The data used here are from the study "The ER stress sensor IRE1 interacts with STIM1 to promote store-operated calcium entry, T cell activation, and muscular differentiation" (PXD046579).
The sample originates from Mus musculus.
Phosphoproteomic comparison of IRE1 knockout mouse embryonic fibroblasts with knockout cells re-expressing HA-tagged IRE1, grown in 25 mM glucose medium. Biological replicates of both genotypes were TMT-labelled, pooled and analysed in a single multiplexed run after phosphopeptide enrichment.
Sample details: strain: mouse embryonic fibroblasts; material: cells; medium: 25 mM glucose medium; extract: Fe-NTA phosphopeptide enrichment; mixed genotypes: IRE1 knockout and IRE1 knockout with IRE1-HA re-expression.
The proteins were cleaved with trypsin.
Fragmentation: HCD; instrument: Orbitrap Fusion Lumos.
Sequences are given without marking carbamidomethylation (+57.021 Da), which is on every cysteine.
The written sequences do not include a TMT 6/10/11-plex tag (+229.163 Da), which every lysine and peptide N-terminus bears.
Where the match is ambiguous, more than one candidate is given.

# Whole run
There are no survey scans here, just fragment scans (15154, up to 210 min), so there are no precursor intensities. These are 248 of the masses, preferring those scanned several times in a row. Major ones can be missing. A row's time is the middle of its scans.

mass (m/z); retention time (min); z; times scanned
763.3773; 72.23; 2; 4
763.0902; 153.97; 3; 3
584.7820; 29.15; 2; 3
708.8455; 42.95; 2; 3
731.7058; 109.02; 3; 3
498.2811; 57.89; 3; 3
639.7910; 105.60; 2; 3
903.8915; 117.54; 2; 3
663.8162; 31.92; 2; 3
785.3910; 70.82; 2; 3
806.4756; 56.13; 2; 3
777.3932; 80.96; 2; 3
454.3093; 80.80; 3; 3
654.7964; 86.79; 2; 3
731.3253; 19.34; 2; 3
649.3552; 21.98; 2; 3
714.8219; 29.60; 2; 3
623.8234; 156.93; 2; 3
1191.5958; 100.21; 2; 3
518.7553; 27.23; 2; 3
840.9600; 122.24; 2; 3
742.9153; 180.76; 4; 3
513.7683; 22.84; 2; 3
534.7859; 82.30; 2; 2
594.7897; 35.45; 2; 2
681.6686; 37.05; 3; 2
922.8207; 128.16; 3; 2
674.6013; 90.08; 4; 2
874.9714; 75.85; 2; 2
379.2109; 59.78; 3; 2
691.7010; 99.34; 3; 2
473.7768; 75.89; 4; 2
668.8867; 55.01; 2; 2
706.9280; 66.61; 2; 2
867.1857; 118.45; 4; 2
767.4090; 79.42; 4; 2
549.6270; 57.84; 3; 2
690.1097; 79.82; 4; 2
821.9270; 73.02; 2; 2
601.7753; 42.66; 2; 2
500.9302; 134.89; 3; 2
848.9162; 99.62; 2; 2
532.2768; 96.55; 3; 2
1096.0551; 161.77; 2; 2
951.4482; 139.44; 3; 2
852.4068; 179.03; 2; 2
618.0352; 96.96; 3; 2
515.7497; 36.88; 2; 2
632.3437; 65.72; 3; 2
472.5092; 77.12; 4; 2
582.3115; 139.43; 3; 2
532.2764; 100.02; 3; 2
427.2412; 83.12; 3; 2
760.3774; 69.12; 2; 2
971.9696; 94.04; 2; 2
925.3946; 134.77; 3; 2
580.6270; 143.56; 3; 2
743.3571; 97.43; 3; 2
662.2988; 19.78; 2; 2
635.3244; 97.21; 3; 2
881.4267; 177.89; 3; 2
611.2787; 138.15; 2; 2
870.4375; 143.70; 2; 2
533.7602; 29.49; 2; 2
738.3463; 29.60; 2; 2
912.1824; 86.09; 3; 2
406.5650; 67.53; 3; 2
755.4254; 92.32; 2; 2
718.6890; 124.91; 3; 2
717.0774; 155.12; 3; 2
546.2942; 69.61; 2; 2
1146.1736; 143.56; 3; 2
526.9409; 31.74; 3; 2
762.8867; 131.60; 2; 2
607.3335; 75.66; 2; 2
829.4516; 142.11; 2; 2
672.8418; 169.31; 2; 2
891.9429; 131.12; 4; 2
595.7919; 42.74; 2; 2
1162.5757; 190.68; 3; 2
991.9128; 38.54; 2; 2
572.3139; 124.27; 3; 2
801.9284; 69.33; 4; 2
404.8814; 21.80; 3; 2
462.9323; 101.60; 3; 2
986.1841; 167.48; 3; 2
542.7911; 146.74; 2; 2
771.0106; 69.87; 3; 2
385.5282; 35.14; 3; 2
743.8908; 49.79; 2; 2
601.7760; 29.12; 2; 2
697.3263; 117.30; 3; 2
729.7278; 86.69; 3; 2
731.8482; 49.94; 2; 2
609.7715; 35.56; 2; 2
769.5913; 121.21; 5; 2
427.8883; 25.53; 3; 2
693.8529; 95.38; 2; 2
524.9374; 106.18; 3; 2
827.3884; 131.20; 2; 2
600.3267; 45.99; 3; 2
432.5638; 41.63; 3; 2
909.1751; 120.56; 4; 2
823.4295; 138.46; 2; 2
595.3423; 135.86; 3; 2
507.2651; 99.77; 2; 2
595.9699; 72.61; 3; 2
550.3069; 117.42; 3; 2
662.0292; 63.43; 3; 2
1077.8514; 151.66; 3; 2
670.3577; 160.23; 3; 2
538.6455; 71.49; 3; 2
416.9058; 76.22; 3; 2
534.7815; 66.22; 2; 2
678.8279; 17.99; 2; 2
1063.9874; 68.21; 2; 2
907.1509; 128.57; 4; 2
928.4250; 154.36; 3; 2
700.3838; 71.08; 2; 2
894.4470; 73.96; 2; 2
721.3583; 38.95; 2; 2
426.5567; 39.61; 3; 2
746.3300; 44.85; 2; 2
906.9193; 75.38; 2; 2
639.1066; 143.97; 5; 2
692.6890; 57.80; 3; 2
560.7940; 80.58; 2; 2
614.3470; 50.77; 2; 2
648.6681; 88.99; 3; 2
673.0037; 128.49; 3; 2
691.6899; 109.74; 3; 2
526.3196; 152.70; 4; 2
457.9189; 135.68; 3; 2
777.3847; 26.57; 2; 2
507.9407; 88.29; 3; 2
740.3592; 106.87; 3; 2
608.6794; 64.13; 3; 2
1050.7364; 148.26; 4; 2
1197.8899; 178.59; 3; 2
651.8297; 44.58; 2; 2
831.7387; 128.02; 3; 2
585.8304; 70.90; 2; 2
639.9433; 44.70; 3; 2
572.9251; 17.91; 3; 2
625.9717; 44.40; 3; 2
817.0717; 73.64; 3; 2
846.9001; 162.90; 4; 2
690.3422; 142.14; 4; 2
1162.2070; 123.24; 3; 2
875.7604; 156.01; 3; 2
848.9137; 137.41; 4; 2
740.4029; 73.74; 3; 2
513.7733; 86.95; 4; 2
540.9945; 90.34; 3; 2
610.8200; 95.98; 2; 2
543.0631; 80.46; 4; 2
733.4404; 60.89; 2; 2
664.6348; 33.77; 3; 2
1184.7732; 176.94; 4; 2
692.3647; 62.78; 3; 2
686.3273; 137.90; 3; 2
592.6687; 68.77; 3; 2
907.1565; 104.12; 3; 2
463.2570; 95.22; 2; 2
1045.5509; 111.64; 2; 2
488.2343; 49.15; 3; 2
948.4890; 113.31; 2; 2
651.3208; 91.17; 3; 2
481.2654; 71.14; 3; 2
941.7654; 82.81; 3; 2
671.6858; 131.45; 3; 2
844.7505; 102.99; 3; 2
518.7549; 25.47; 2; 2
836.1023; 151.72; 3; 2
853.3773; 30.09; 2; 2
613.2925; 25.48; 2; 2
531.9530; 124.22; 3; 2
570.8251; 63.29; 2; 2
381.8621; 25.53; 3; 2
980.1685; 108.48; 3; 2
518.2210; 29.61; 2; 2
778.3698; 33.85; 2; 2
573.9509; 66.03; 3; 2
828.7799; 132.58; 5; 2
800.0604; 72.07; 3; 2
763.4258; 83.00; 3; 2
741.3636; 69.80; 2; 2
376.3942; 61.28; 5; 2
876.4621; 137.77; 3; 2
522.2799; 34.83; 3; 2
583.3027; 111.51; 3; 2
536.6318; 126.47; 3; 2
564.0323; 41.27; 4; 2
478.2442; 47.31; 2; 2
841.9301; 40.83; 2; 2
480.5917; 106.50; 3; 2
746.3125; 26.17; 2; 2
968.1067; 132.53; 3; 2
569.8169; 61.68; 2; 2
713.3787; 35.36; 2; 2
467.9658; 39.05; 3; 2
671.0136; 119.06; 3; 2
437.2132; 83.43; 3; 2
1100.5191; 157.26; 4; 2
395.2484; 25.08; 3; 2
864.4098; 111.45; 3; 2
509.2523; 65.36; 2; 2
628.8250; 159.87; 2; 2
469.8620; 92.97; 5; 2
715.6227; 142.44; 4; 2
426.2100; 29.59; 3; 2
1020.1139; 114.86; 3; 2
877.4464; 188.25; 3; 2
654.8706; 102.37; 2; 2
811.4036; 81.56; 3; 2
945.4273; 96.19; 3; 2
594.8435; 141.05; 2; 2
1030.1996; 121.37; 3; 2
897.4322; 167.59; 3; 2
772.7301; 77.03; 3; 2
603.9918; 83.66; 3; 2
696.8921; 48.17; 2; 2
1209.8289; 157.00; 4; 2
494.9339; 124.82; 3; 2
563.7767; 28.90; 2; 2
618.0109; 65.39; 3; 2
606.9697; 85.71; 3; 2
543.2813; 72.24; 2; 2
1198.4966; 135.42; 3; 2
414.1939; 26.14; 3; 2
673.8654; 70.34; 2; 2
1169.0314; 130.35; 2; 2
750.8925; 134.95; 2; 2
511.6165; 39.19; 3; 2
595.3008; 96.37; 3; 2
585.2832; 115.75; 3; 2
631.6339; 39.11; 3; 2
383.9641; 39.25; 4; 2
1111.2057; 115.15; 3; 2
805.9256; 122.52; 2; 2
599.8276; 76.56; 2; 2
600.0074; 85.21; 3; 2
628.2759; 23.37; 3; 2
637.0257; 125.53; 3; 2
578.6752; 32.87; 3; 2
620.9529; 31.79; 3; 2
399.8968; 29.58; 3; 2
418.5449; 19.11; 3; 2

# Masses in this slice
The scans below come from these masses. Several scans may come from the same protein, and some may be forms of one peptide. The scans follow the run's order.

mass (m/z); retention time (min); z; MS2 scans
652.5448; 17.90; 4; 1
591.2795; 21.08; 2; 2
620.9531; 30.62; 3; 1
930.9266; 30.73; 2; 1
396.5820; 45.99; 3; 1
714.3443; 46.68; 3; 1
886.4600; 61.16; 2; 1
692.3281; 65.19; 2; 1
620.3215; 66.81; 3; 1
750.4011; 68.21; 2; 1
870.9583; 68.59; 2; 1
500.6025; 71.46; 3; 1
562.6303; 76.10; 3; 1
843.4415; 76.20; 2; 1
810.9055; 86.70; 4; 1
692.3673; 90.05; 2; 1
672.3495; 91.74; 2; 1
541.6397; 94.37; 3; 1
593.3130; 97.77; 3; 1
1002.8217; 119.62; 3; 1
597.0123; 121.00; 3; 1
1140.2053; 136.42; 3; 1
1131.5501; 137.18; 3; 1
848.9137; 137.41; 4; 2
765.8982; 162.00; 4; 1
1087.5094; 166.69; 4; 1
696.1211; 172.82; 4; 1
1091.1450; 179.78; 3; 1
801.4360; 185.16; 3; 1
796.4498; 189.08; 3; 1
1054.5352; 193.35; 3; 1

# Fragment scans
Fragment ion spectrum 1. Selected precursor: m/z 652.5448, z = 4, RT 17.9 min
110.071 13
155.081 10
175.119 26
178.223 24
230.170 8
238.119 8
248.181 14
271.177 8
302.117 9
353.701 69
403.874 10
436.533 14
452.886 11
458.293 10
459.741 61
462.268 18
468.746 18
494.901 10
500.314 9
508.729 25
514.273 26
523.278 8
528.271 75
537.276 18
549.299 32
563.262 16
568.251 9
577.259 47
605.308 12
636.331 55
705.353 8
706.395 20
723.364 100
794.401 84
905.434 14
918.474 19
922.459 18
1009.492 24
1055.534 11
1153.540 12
Annotation:
immonium H	110.071
int PG	155.081
y1	175.119
intact tag	230.170
y2-17	271.177
int PGM(ox)	302.117
b4-98^2+	353.701
b9^3+	436.533
b6-98^2+	459.741
y4	462.268
b2	500.314
b6^2+	508.729
b7-98^2+	528.271
y5	549.299
b7-18^2+	568.251
b7^2+	577.259
b9-98^2+	605.308
y6	636.331
y7-18	705.353
b4-98	706.395
y7	723.364
y8	794.401
y9-17	905.434
b6-98	918.474
y9	922.459
y10	1009.492
b7-98	1055.534
y12	1153.540
Top hit: NRHS(ph)PDHPGM(ox)GSSQASSSSSLR, very high, 99%
From: Mediator of RNA polymerase II transcription subunit 19 (Med19, Q8C1S0)

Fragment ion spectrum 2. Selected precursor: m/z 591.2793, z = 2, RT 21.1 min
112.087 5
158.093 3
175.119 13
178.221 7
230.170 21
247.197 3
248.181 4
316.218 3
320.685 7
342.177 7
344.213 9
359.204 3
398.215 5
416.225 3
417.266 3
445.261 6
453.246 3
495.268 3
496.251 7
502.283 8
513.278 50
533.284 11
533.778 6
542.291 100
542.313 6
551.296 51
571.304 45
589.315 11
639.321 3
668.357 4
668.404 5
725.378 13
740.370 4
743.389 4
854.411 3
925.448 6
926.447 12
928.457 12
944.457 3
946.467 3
Annotation:
immonium R-17	112.087
y1-17	158.093
y1	175.119
intact tag	230.170
a1	316.218
y3-17	342.177
b1	344.213
y3	359.204
y4-18	398.215
y4	416.225
a2	417.266
b2	445.261
y5-18	495.268
y5-17	496.251
b3	502.283
y5	513.278
precursor-98^2+	542.291
b4-98	571.304
y7-98	639.321
b5-98	668.357
b6-98	725.378
y8-98	740.370
Top hit: NTGS(ph)PGPSR, very high, 99%
From: Receptor-interacting serine/threonine-protein kinase 2 (Ripk2, P58801)

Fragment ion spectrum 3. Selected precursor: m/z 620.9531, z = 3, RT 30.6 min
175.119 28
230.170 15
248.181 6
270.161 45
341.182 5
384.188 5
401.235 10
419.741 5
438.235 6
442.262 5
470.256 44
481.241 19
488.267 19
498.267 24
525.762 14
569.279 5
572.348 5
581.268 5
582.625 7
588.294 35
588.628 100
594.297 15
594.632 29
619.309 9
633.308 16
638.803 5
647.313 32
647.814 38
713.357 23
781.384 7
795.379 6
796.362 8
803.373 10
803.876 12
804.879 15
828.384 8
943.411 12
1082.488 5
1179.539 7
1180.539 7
Annotation:
y1	175.119
intact tag	230.170
y3-17	384.188
b3	401.235
b4-98	470.256
y4-17	481.241
y4	498.267
b9-98^2+	525.762
b10-98^2+	569.279
int PPRDD	581.268
precursor-98^3+	588.294
b11-98^2+	633.308
y11-17^2+	638.803
y11^2+	647.313
y11^2+ M+1	647.814
y6	713.357
y7	828.384
y8	943.411
y9-17	1082.488
y10-17	1179.539
y10-17 M+1	1180.539
Top hit: GGGS(ph)PPRDDSQPPER, very high, 99%
From: Transcription factor IIIB 90 kDa subunit (Brf1, Q8CFK2)

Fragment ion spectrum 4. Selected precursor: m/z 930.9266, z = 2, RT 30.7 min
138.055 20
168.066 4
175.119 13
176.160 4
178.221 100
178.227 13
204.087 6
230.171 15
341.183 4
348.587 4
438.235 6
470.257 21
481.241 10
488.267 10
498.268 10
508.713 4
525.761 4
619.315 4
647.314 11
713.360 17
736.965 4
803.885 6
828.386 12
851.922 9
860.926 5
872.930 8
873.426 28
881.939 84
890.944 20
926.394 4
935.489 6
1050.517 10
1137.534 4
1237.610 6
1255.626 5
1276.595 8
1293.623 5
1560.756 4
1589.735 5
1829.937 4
Same neutral mass as scan 3, at another charge and at about the same time. Shared peaks include scan 3's y1, y4, y6, y7 and y11^2+.
Annotation:
y1	175.119
intact tag	230.171
b4-98	470.257
y4-17	481.241
y4	498.268
b9-98^2+	525.761
y11^2+	647.314
y6	713.360
y7	828.386
precursor-98^2+	881.939
y8-17	926.394
b8-98	935.489
b9-98	1050.517
y11-17	1276.595
y11	1293.623
Top hit: GGGS(ph)PPRDDSQPPER, high, 90%
From: Transcription factor IIIB 90 kDa subunit (Brf1, Q8CFK2)

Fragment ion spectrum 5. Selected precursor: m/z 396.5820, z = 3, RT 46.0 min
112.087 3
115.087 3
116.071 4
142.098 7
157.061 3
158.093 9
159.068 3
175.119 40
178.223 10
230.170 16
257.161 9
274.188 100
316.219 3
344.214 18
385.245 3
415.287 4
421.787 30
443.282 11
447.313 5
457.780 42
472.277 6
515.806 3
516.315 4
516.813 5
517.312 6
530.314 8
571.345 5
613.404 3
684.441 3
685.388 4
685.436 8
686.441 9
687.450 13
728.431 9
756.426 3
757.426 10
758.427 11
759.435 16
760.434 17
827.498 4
Annotation:
immonium R-17	112.087
y1-17	158.093
y1	175.119
intact tag	230.170
y2-17	257.161
y2	274.188
y5	530.314
Top hit: LTLTGAQVR, moderate, 65%
From: Snf2-related CREBBP activator protein (Srcap, A0A087WQ44), if the peptide is right

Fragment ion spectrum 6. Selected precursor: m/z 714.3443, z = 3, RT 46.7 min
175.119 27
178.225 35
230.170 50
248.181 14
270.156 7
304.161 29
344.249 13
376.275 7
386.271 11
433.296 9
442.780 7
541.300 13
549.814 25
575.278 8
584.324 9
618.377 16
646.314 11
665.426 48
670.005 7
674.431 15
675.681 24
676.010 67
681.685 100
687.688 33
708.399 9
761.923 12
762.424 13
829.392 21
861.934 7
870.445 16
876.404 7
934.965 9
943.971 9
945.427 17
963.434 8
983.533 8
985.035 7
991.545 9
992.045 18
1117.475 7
Annotation:
y1	175.119
intact tag	230.170
y2	304.161
b1	386.271
b8-17^2+	541.300
b8^2+	549.814
y5	575.278
b9-98^2+	584.324
y6	646.314
b4-18	665.426
precursor-98^3+	681.685
y16-98^2+	829.392
b15-98^2+	870.445
y8	876.404
b16-98^2+	934.965
y9-98	945.427
y11-98	1117.475
Top hit: RPSLSRGDS(ph)TEAAAEER, very high, 98%
From: Protein FAM83H (Fam83h, Q148V8)

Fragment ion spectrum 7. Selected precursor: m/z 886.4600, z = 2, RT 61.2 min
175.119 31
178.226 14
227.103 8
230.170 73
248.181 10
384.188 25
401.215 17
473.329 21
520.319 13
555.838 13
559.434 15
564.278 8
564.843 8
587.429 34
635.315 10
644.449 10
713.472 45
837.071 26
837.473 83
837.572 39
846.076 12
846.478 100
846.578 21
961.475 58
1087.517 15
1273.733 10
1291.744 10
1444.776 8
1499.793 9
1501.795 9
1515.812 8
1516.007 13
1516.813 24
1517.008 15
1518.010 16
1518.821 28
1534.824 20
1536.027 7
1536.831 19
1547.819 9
Annotation:
y1	175.119
int PE	227.103
intact tag	230.170
y3-17	384.188
y3	401.215
b6-98^2+	520.319
b7-98^2+	555.838
a1	559.434
y4	564.278
b1	587.429
y5	635.315
b2	644.449
b3-98	713.472
precursor-98^2+	837.473
y8	961.475
y10-98	1087.517
b8-98	1273.733
Top hit: KGS(ph)PTQAYPER, very high, 99%
From: Protein FAM83H (Fam83h, Q148V8)

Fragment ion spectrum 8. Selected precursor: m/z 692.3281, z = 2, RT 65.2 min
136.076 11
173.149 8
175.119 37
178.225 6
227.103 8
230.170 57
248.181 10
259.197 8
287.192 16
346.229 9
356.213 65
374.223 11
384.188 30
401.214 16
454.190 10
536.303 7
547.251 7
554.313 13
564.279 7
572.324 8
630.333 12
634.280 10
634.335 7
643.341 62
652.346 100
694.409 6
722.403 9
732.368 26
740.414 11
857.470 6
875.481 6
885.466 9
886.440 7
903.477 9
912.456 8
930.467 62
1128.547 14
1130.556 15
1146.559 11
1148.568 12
Annotation:
immonium Y	136.076
y1	175.119
int PE	227.103
intact tag	230.170
a1	259.197
b1	287.192
b2-98	356.213
y3-17	384.188
y3	401.214
b2	454.190
y4-17	547.251
b4-98	554.313
y4	564.279
b4-18	634.280
precursor-98^2+	643.341
b6-98	722.403
y6	732.368
b7-98	885.466
y8-18	912.456
y8	930.467
Top hit: GS(ph)PTPAYPER, very high, 99%
From: Protein FAM83H (Fam83h, Q148V8)

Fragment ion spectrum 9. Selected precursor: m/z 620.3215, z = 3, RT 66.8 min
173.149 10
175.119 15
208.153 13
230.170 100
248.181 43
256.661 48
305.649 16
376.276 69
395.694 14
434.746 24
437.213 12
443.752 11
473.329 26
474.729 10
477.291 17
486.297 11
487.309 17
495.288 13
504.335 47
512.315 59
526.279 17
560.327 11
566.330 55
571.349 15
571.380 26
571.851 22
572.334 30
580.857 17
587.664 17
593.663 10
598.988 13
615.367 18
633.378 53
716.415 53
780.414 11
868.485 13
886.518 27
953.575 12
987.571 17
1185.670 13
Annotation:
intact tag	230.170
b3-98^2+	256.661
b3^2+	305.649
y1	376.276
b5-18^2+	395.694
b7-98^2+	434.746
b7-18^2+	474.729
y2-17	487.309
y2	504.335
b3-98	512.315
precursor-98^3+	587.664
precursor-64^3+	598.988
y3-18	615.367
y3	633.378
y4-64	716.415
y4	780.414
b7-98	868.485
y6-64	886.518
y7-64	987.571
y9-64	1185.670
Top hit: RGS(ph)PTTGLM(ox)EQK, very high, 99%
From: Protein FAM83H (Fam83h, Q148V8)

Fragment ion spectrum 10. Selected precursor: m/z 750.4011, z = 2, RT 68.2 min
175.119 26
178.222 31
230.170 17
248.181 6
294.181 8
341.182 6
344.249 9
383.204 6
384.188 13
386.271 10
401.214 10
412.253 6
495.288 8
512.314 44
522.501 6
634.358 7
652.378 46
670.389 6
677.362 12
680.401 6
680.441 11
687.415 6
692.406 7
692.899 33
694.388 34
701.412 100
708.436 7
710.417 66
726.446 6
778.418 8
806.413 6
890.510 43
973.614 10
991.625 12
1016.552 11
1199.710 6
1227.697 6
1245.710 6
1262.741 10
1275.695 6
Annotation:
y1	175.119
intact tag	230.170
int PVP	294.181
y3-18	383.204
y3-17	384.188
b1	386.271
y3	401.214
b3-98	512.314
y6-17	677.362
y6	694.388
precursor-98^2+	701.412
b5-98	708.436
a5	778.418
b5	806.413
y8	890.510
y10-98	1016.552
b10-98	1227.697
Top hit: RGS(ph)PVPPVPER, very high, 99%
From: Protein FAM83H (Fam83h, Q148V8)

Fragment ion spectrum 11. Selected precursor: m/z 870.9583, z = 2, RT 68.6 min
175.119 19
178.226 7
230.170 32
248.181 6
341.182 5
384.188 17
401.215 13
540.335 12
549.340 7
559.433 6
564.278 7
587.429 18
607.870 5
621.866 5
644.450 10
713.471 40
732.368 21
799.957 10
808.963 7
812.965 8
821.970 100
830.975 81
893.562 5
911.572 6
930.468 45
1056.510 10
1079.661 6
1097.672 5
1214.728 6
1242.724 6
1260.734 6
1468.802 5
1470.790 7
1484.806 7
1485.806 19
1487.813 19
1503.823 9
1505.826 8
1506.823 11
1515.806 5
Relative to scan 8, this peptide measures about 357.26 Da heavier. The peaks in common include scan 8's y1, y3, y4, y6 and y8. Moved by the same mass: that scan's b1 to 644.450 (b2 here).
Annotation:
y1	175.119
intact tag	230.170
y3-17	384.188
y3	401.215
b7-98^2+	540.335
a1	559.433
y4	564.278
b1	587.429
b8-98^2+	621.866
b2	644.450
b3-98	713.471
y6	732.368
precursor-98^2+	821.970
b5-98	911.572
y8	930.468
y10-98	1056.510
b7-98	1079.661
b8-98	1242.724
Top hit: KGS(ph)PTPAYPER, very high, 99%
From: Protein FAM83H (Fam83h, Q148V8)

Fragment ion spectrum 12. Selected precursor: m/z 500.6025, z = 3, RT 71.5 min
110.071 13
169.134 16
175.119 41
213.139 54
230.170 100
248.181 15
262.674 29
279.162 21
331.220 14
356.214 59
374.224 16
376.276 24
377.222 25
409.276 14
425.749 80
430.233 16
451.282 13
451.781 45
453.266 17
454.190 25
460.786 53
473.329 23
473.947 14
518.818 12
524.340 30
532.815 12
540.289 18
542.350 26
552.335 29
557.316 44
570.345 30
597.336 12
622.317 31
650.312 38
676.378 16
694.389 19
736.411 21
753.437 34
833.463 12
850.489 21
Annotation:
y1	175.119
intact tag	230.170
y4^2+	279.162
y2	331.220
b2-98	356.214
y6^2+	377.222
y7^2+	425.749
b3-98	453.266
b2	454.190
y4-17	540.289
b4-98	552.335
y4	557.316
a4	622.317
b4	650.312
int PPVPER	676.378
y6-17	736.411
y6	753.437
y7-17	833.463
y7	850.489
Top hit: GS(ph)PVPPVPERR, very high, 99%
From: Protein FAM83H (Fam83h, Q148V8)

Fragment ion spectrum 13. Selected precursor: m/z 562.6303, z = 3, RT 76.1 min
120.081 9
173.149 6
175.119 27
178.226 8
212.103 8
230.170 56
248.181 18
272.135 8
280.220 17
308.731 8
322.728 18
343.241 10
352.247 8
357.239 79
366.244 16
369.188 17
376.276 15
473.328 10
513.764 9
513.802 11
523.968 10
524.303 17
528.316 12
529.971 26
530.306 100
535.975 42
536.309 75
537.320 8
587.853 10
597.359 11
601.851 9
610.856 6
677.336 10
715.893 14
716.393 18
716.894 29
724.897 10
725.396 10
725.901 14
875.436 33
Annotation:
immonium F	120.081
y1	175.119
intact tag	230.170
y2-17	272.135
b2^2+	322.728
b3-98^2+	357.239
y3-17	369.188
b7-98^2+	528.316
precursor-98^3+	529.971
b8-98^2+	601.851
y6	677.336
y8	875.436
Top hit: KGS(ph)PTSGFPNR, very high, 99%
From: Protein FAM83H (Fam83h, Q148V8)

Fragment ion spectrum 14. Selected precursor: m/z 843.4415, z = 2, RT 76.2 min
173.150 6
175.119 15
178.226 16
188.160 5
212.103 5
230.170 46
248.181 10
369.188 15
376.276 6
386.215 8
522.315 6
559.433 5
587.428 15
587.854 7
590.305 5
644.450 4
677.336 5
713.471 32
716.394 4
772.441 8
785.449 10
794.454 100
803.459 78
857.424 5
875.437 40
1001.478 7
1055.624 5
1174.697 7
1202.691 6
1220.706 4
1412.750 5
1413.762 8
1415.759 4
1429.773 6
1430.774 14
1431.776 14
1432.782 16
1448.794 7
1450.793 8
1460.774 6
The same neutral mass as scan 13, in a different charge state and at about the same time. The peaks in common include that scan's y1, y6 and y8.
Annotation:
y1	175.119
int PN	212.103
intact tag	230.170
y3-17	369.188
y3	386.215
a1	559.433
b1	587.428
y5	590.305
b2	644.450
y6	677.336
b3-98	713.471
precursor-98^2+	794.454
y8-18	857.424
y8	875.437
y10-98	1001.478
b7-98	1055.624
b8-98	1202.691
Top hit: KGS(ph)PTSGFPNR, very high, 99%
From: Protein FAM83H (Fam83h, Q148V8)

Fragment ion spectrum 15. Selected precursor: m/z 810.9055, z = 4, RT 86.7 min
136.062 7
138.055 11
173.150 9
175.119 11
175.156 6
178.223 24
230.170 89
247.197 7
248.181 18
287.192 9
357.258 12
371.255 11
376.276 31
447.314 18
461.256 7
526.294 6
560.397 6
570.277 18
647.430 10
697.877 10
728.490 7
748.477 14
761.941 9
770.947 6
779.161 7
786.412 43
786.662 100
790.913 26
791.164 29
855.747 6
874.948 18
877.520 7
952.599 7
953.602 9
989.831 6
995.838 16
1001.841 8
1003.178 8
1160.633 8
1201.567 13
Annotation:
intact tag	230.170
b1	287.192
b3^2+	371.255
y1	376.276
y2	447.314
y3	560.397
y4	647.430
b12-98^2+	697.877
y5	748.477
precursor-98^4+	786.412
precursor-98^4+ M+1	786.662
y14^2+	874.948
y6	877.520
y9	1160.633
y23-98^2+	1201.567
Top hit: GPKPGS(ph)GSGGGDSSEREGPEETSLAK, low, 50% or GPKPGSGS(ph)GGGDSSEREGPEETSLAK, low, 40%
From: Protein FAM83H (Fam83h, Q148V8)

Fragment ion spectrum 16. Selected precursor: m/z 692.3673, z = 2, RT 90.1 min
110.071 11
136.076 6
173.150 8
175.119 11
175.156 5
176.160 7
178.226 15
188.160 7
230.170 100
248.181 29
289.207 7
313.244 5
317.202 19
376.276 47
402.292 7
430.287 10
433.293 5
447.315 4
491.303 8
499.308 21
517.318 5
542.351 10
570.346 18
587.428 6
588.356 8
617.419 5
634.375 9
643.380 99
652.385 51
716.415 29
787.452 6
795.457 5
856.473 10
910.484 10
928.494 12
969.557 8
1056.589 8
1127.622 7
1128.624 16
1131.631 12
Annotation:
intact tag	230.170
a1	289.207
b1	317.202
y1	376.276
a2	402.292
b2	430.287
y2	491.303
b3-98	499.308
b4-98	570.346
precursor-98^2+	643.380
y4	716.415
y5	787.452
b6-98	795.457
y6-98	856.473
b7-98	910.484
y7-98	969.557
Top hit: SLS(ph)APQDK, very high, 99%
From: Receptor-interacting serine/threonine-protein kinase 2 (Ripk2, P58801)

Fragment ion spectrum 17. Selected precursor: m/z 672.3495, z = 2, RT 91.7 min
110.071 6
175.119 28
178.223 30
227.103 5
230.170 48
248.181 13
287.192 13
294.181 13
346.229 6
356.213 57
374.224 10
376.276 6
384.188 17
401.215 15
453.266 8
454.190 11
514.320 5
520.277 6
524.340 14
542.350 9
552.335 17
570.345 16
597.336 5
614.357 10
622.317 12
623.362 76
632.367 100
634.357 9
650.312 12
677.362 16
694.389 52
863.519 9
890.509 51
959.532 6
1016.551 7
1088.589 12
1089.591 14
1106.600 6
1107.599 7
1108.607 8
Compared with scan 12, the neutral mass is about 156.10 Da lighter. Shared peaks include that scan's b2, b4 and y1. Moved by the same mass: that scan's y4 to 401.215 (y3 here), y6 to 597.336 (y5 here), y7 to 694.389 (y6 here).
Annotation:
y1	175.119
int PE	227.103
intact tag	230.170
b1	287.192
int PVP	294.181
b2-98	356.213
y3-17	384.188
y3	401.215
b3-98	453.266
b2	454.190
int PPVPE	520.277
b4-98	552.335
y5	597.336
a4	622.317
precursor-98^2+	623.362
b4	650.312
y6-17	677.362
y6	694.389
y8	890.509
y9-98	959.532
Top hit: GS(ph)PVPPVPER, very high, 99%
From: Protein FAM83H (Fam83h, Q148V8)

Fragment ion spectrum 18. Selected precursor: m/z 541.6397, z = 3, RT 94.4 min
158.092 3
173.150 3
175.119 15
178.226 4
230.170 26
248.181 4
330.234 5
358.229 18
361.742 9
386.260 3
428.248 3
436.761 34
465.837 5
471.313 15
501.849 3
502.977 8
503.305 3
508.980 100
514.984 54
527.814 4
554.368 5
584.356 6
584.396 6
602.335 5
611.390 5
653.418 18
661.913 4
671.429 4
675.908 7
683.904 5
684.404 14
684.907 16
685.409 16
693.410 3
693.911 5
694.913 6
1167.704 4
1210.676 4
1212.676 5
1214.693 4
Annotation:
y1-17	158.092
y1	175.119
intact tag	230.170
a1	330.234
b1	358.229
y5-17^2+	428.248
y5^2+	436.761
b2	471.313
precursor-98^3+	508.980
y7-98^2+	527.814
b6-98^2+	554.368
y8-98^2+	584.356
b3	584.396
b7-98^2+	611.390
b4-98	653.418
b8-98^2+	675.908
y8-98	1167.704
Top hit: QLLS(ph)PKNER, very high, 99%
From: Protein FAM83H (Fam83h, Q148V8)

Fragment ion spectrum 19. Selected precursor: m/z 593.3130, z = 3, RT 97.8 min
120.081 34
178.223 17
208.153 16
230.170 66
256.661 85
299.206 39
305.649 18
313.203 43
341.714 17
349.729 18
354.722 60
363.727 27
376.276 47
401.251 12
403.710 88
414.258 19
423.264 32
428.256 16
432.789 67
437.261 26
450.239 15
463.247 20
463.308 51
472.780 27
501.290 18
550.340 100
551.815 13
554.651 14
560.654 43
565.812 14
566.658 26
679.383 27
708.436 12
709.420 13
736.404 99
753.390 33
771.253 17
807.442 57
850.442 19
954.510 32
Annotation:
immonium F	120.081
intact tag	230.170
b3-98^2+	256.661
b3^2+	305.649
b4-98^2+	313.203
b5-98^2+	363.727
y1	376.276
b5-18^2+	403.710
b6-98^2+	437.261
y2	463.308
b7-98^2+	472.780
b8-98^2+	501.290
y3	550.340
precursor-98^3+	560.654
b9-98^2+	565.812
y4	679.383
y5	736.404
y6	807.442
y7	954.510
Top hit: RGS(ph)LTFAGESSK, very high, 99%
From: Protein FAM83H (Fam83h, Q148V8)

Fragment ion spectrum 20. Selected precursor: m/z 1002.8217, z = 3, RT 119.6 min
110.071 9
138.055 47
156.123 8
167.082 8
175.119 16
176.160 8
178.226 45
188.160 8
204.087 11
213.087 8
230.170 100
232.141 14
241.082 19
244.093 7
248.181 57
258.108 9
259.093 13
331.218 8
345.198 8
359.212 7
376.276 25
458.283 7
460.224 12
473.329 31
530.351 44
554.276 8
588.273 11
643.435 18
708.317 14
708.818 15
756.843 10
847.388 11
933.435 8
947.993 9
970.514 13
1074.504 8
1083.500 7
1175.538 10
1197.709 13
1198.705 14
Annotation:
intact tag	230.170
b1	345.198
y1	376.276
b2	460.224
y2	473.329
y3	530.351
b8^2+	588.273
y4	643.435
b12-98^2+	708.317
b12-98^2+ M+1	708.818
b13-98^2+	756.843
b8	1175.538
y10	1197.709
y10 M+1	1198.705
Top hit: DDERSEVDGGS(ph)GPPTPGPTTTLGPK isolated at M+1, high, 85%
From: Snf2-related CREBBP activator protein (Srcap, A0A087WQ44)

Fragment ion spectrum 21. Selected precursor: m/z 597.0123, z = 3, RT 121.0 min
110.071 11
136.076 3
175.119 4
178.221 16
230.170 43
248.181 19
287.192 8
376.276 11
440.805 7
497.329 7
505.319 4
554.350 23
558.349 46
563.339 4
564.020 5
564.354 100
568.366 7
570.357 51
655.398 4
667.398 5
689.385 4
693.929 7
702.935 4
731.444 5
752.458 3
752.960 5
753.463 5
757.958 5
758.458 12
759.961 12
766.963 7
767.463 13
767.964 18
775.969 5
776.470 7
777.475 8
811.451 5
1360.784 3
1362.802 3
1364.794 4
Annotation:
intact tag	230.170
b1	287.192
y1	376.276
y3^2+	440.805
b3	497.329
precursor-98^3+	564.354
b4	568.366
b5	655.398
y9-98^2+	702.935
b7-98	811.451
Top hit: GPLASSS(ph)FKK, low, 50% or GPLASS(ph)SFKK, low, 45%
From: Ras GTPase-activating protein 4 (Rasa4, Q6PFQ7)

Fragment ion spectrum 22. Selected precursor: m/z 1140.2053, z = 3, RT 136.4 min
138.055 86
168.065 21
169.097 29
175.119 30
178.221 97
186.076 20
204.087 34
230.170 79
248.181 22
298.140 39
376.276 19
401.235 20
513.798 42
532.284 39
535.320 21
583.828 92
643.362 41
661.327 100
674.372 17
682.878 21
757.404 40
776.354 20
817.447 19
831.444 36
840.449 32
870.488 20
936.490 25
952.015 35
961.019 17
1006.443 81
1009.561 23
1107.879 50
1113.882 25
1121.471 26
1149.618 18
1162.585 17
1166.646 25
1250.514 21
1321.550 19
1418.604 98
Annotation:
int PA	169.097
y1	175.119
intact tag	230.170
int PAE	298.140
b2	401.235
b7^2+	513.798
y6	532.284
b9-98^2+	583.828
b4	643.362
y7	661.327
b11-98^2+	682.878
b5	757.404
y8	776.354
b14-98^2+	831.444
b6	870.488
b16-98^2+	952.015
y10	1006.443
b7-17	1009.561
y11	1121.471
b9-98	1166.646
y12	1250.514
y13	1321.550
y14	1418.604
Top hit: GNLENLRAS(ph)PTPAELQPAEDTEDEAAAGSR, very high, 98%
From: Helicase POLQ-like (Helq, Q2VPA6)

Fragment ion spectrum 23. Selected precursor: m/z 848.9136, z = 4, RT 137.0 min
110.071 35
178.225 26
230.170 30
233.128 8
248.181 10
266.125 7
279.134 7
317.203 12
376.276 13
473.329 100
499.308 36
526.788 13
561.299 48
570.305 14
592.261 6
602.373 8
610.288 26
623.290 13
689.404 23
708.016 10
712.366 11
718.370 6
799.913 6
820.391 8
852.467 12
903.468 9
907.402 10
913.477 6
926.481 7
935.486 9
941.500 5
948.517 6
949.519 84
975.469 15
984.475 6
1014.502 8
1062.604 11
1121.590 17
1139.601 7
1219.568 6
Annotation:
immonium H	110.071
intact tag	230.170
int HQ	266.125
b1	317.203
y1	376.276
y2	473.329
b3-98	499.308
b8-98^2+	526.788
y3	602.373
b9-98^2+	610.288
y4	689.404
b13-98^2+	820.391
y5	852.467
y15^2+	941.500
y6	949.519
b17-98^2+	984.475
y7	1062.604
b9-98	1219.568
Top hit: SLS(ph)PQGRDS(ph)PPPEGLGTHQLPYSEPK, high, 95%
From: Protein FAM83H (Fam83h, Q148V8)

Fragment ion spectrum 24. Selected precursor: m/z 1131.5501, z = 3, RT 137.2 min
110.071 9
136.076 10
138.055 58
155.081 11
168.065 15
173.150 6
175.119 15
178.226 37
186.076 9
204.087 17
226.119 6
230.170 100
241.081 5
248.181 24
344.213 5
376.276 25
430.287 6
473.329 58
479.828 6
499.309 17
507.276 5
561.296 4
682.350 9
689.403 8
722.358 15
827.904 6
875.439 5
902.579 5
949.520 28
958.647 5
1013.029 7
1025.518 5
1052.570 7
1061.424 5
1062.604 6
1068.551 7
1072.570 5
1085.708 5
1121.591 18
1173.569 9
Same neutral mass as scan 23, in a different charge state and at about the same time. The peaks in common include scan 23's y1, y2, y4, y6 and y7.
Annotation:
immonium H	110.071
immonium Y	136.076
intact tag	230.170
y1	376.276
b2	430.287
y2	473.329
b3-98	499.309
y4	689.403
y6	949.520
b8-98	1052.570
y7	1062.604
b20-98^2+	1173.569
Top hit: SLS(ph)PQGRDS(ph)PPPEGLGTHQLPYSEPK, moderate, 70% or SLS(ph)PQGRDSPPPEGLGT(ph)HQLPYSEPK, very low, 15%
From: Protein FAM83H (Fam83h, Q148V8)

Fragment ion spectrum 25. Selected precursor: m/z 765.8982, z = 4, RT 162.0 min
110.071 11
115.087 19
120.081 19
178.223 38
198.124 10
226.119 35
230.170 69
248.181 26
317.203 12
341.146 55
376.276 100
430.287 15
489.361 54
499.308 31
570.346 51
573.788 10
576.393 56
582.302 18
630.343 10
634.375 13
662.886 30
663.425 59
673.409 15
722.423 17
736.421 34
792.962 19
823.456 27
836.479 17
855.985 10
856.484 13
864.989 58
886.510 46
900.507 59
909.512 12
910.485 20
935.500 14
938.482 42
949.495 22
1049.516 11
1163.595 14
Relative to scan 16, the neutral mass is about 1676.84 Da heavier. Recurring here: that scan's b1, b2 and y1.
Annotation:
immonium F	120.081
int PQ-28	198.124
int PQ	226.119
intact tag	230.170
b1	317.203
int PQD	341.146
y1	376.276
b2	430.287
y2	489.361
b3-98	499.308
b4-98	570.346
y8-17^2+	573.788
y3	576.393
y8^2+	582.302
b8-98^2+	634.375
b9-98^2+	662.886
y4	663.425
b10-98^2+	736.421
b11-98^2+	792.962
y5	823.456
b12-98^2+	836.479
b13-98^2+	864.989
b14-98^2+	900.507
b7-98	910.485
y6	938.482
b14^2+	949.495
y7-17	1049.516
y8	1163.595
Top hit: SLS(ph)APQDKGFLSGAPQDCSSLK, very high, 99%
From: Receptor-interacting serine/threonine-protein kinase 2 (Ripk2, P58801)

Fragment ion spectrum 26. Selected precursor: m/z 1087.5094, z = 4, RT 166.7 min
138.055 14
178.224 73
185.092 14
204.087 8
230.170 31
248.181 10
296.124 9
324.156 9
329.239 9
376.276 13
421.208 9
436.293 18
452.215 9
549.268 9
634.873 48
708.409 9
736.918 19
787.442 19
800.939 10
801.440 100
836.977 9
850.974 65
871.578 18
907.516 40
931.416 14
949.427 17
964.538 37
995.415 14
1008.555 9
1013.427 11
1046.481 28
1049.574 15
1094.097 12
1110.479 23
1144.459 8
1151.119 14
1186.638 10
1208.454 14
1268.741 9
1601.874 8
Annotation:
y2-98	185.092
intact tag	230.170
int EPP	324.156
b1	329.239
int EPPP	421.208
b5^2+	436.293
int PPEQ	452.215
int PPPEQ	549.268
b10^2+	634.873
b11^2+	708.409
b12^2+	736.918
b13^2+	801.440
b14^2+	850.974
b5	871.578
b15^2+	907.516
b16^2+	964.538
y9-98	1013.427
b18-18^2+	1049.574
b19^2+	1094.097
y10-98	1110.479
y10-64	1144.459
b20^2+	1151.119
b21^2+	1186.638
y10	1208.454
b10	1268.741
b13	1601.874
Top hit: VGGAKPAGGDFGEVLNSTANATSTM(ox)TTEPPPEQM(ox)TES(ph)P, high, 85%
From: Tumor protein D52 (Tpd52, Q62393)

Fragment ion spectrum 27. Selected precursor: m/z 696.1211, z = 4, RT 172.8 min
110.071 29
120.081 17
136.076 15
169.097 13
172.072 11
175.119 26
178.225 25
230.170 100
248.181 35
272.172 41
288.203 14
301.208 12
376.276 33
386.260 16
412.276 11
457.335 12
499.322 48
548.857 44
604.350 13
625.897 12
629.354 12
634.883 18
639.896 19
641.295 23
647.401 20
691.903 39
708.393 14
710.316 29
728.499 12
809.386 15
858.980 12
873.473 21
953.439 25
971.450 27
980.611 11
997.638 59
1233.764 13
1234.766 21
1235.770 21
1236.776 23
Annotation:
int PA	169.097
int NG	172.072
y1	175.119
intact tag	230.170
b2-98	412.276
int VK	457.335
y7^2+	499.322
y8^2+	548.857
y15^3+	604.350
y10^2+	634.883
b3	641.295
y11^2+	691.903
b4-18	710.316
y4	728.499
b5-18	809.386
b7-98	873.473
b7-18	953.439
b7	971.450
y7-17	980.611
y7	997.638
Top hit: S(ph)LMSVSGIESVNGDVPATPVKR, high, 90%
From: RELT-like protein 1 (Rell1, Q8K2J7)

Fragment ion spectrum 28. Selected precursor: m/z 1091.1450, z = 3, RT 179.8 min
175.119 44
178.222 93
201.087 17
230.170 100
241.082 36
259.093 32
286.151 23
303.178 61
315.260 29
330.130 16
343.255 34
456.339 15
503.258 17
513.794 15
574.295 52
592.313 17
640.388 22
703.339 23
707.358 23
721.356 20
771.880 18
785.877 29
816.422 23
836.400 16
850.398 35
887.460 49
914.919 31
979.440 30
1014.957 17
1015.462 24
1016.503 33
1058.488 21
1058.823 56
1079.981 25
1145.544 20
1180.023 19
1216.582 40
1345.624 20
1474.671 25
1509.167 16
Annotation:
y1	175.119
int EA	201.087
intact tag	230.170
int EE-18	241.082
int EE	259.093
y2-17	286.151
y2	303.178
a1	315.260
int EEA	330.130
b1	343.255
b2	456.339
y4	503.258
y5	574.295
b8-98^2+	592.313
b4-98	640.388
y6	703.339
b10-98^2+	721.356
b11-98^2+	785.877
y7	816.422
b12-98^2+	850.398
y8	887.460
b13-98^2+	914.919
b14-98^2+	979.440
b15-98^2+	1014.957
b15-98^2+ M+1	1015.462
y9	1016.503
precursor-98^3+	1058.488
precursor-98^3+ M+1	1058.823
y10	1145.544
y11	1216.582
y12	1345.624
y13	1474.671
Top hit: ILS(ph)DREEEEEEEEEAEEALEAAEQR, very high, 99%
From: 1-phosphatidylinositol 4,5-bisphosphate phosphodiesterase delta-3 (Plcd3, Q8K2J0)

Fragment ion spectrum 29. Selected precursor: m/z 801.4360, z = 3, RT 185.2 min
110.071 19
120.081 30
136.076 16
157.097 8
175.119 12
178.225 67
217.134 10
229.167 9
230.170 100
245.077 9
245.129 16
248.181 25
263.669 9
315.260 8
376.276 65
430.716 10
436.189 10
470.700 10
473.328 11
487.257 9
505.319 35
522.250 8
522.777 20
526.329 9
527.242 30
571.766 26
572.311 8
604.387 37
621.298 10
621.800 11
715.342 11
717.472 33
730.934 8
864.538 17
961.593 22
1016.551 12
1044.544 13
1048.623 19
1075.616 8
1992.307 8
Annotation:
immonium F	120.081
int PF-28	217.134
intact tag	230.170
int PF	245.129
b3-98^2+	263.669
y1	376.276
b6-98^2+	430.716
b5^2+	436.189
b6-18^2+	470.700
b7-98^2+	487.257
y2	505.319
b8-98^2+	522.777
b3-98	526.329
b7-18^2+	527.242
b8^2+	571.766
b9-98^2+	572.311
y3	604.387
b9^2+	621.298
b9^2+ M+1	621.800
y4	717.472
y5	864.538
y6	961.593
b8-98	1044.544
y7	1048.623
Top hit: RAS(ph)SCSLAVISPFLVEK, high, 95%
From: Receptor-interacting serine/threonine-protein kinase 2 (Ripk2, P58801)

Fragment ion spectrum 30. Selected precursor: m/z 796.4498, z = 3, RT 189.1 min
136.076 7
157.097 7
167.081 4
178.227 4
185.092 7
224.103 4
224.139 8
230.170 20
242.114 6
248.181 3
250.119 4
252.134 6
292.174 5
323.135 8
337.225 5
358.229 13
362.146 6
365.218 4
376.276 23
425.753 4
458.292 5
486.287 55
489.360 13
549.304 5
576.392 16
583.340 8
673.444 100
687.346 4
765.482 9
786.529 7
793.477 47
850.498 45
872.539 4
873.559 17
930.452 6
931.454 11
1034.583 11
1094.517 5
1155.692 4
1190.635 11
Annotation:
int PS-28	157.097
int PS-18	167.081
int PS	185.092
int GPS-18	224.103
intact tag	230.170
int GPS	242.114
y4^2+	337.225
b1	358.229
int PPLG	365.218
y1	376.276
a2	458.292
b2	486.287
y2	489.360
int PPLGPS	549.304
y3	576.392
b3	583.340
y4	673.444
a5	765.482
y5	786.529
b5	793.477
b6	850.498
y6	873.559
b8	1034.583
b10-98	1190.635
Top hit: QQPPLGPSSS(ph)LLSLPSLK, low, 55% or QQPPLGPSS(ph)SLLSLPSLK, low, 40%
From: TBC1 domain family member 10B (Tbc1d10b, Q8BHL3)

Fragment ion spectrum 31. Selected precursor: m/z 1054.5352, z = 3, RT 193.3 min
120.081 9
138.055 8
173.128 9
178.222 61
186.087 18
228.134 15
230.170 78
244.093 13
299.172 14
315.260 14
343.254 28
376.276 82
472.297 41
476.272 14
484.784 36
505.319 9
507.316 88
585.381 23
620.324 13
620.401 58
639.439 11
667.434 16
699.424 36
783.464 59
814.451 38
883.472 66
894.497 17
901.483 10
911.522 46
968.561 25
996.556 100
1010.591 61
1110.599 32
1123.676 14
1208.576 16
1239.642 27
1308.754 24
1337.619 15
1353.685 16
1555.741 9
Annotation:
int GQ	186.087
int LN	228.134
intact tag	230.170
int NE	244.093
int GQI	299.172
a1	315.260
b1	343.254
y1	376.276
b2	472.297
y2	507.316
b3	585.381
y3	620.401
b4	699.424
y4	783.464
b5	814.451
b6-98	883.472
y5-17	894.497
y5	911.522
b7-98	996.556
y6	1010.591
b8-98	1110.599
y7	1123.676
b8	1208.576
b9-98	1239.642
y9	1308.754
b9	1337.619
b10-98	1353.685
b12-98	1555.741
Top hit: IELNDS(ph)INENSDTVGQIVQYIMK, very high, 99%
From: RELT-like protein 1 (Rell1, Q8K2J7)

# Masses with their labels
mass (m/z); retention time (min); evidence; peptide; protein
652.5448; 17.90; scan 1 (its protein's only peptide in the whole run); NRHS(ph)PDHPGM(ox)GSSQASSSSSLR; Med19 (rests on one peptide)
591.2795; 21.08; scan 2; NTGS(ph)PGPSR; Ripk2
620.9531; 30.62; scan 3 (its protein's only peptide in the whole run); GGGS(ph)PPRDDSQPPER; Brf1 (rests on one peptide)
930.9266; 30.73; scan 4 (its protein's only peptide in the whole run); GGGS(ph)PPRDDSQPPER; Brf1 (rests on one peptide)
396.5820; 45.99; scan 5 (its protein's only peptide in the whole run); LTLTGAQVR (uncertain); Srcap, if the peptide is right (rests on one peptide)
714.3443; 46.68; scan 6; RPSLSRGDS(ph)TEAAAEER; Fam83h
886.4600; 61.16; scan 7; KGS(ph)PTQAYPER; Fam83h
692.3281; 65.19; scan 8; GS(ph)PTPAYPER; Fam83h
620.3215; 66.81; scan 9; RGS(ph)PTTGLM(ox)EQK; Fam83h
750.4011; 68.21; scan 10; RGS(ph)PVPPVPER; Fam83h
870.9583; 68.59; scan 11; KGS(ph)PTPAYPER; Fam83h
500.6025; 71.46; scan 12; GS(ph)PVPPVPERR; Fam83h
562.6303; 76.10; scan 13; KGS(ph)PTSGFPNR; Fam83h
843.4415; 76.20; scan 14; KGS(ph)PTSGFPNR; Fam83h
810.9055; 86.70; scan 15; GPKPGS(ph)GSGGGDSSEREGPEETSLAK (site uncertain); Fam83h
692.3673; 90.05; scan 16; SLS(ph)APQDK; Ripk2
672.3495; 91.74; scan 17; GS(ph)PVPPVPER; Fam83h
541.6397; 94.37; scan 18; QLLS(ph)PKNER; Fam83h
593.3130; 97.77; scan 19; RGS(ph)LTFAGESSK; Fam83h
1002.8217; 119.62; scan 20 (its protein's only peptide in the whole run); DDERSEVDGGS(ph)GPPTPGPTTTLGPK isolated at M+1; Srcap (rests on one peptide)
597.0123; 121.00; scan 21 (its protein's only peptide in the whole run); GPLASSS(ph)FKK (site uncertain); Rasa4 (rests on one peptide)
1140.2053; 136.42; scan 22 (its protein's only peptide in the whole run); GNLENLRAS(ph)PTPAELQPAEDTEDEAAAGSR; Helq (rests on one peptide)
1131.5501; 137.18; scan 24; SLS(ph)PQGRDS(ph)PPPEGLGTHQLPYSEPK (site uncertain); Fam83h
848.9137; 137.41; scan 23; SLS(ph)PQGRDS(ph)PPPEGLGTHQLPYSEPK; Fam83h
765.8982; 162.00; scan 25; SLS(ph)APQDKGFLSGAPQDCSSLK; Ripk2
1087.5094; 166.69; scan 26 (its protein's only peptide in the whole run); VGGAKPAGGDFGEVLNSTANATSTM(ox)TTEPPPEQM(ox)TES(ph)P; Tpd52 (rests on one peptide)
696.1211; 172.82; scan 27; S(ph)LMSVSGIESVNGDVPATPVKR; Rell1
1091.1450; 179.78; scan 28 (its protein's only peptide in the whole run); ILS(ph)DREEEEEEEEEAEEALEAAEQR; Plcd3 (rests on one peptide)
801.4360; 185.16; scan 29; RAS(ph)SCSLAVISPFLVEK; Ripk2
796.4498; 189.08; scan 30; QQPPLGPSSS(ph)LLSLPSLK (site uncertain); Tbc1d10b
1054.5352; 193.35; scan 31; IELNDS(ph)INENSDTVGQIVQYIMK; Rell1

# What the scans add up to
- Scans 2, 16, 25 and 29: 4 peptides of Receptor-interacting serine/threonine-protein kinase 2 (Ripk2, P58801). These scans cover residues 353-383 and 409-425 of its 539 residues.
- Scans 6, 7, 8, 9, 10, 11, 12, 13, 14, 15, 17, 18, 19, 23 and 24: 13 peptides of Protein FAM83H (Fam83h, Q148V8). These scans cover residues 632-657, 833-858, 869-879, 902-935, 946-957, 968-979, 1003-1011 and 1033-1049 of its 1209 residues.
- Scans 27 and 31: 2 peptides of RELT-like protein 1 (Rell1, Q8K2J7). These scans cover residues 105-127 and 245-266 of its 272 residues.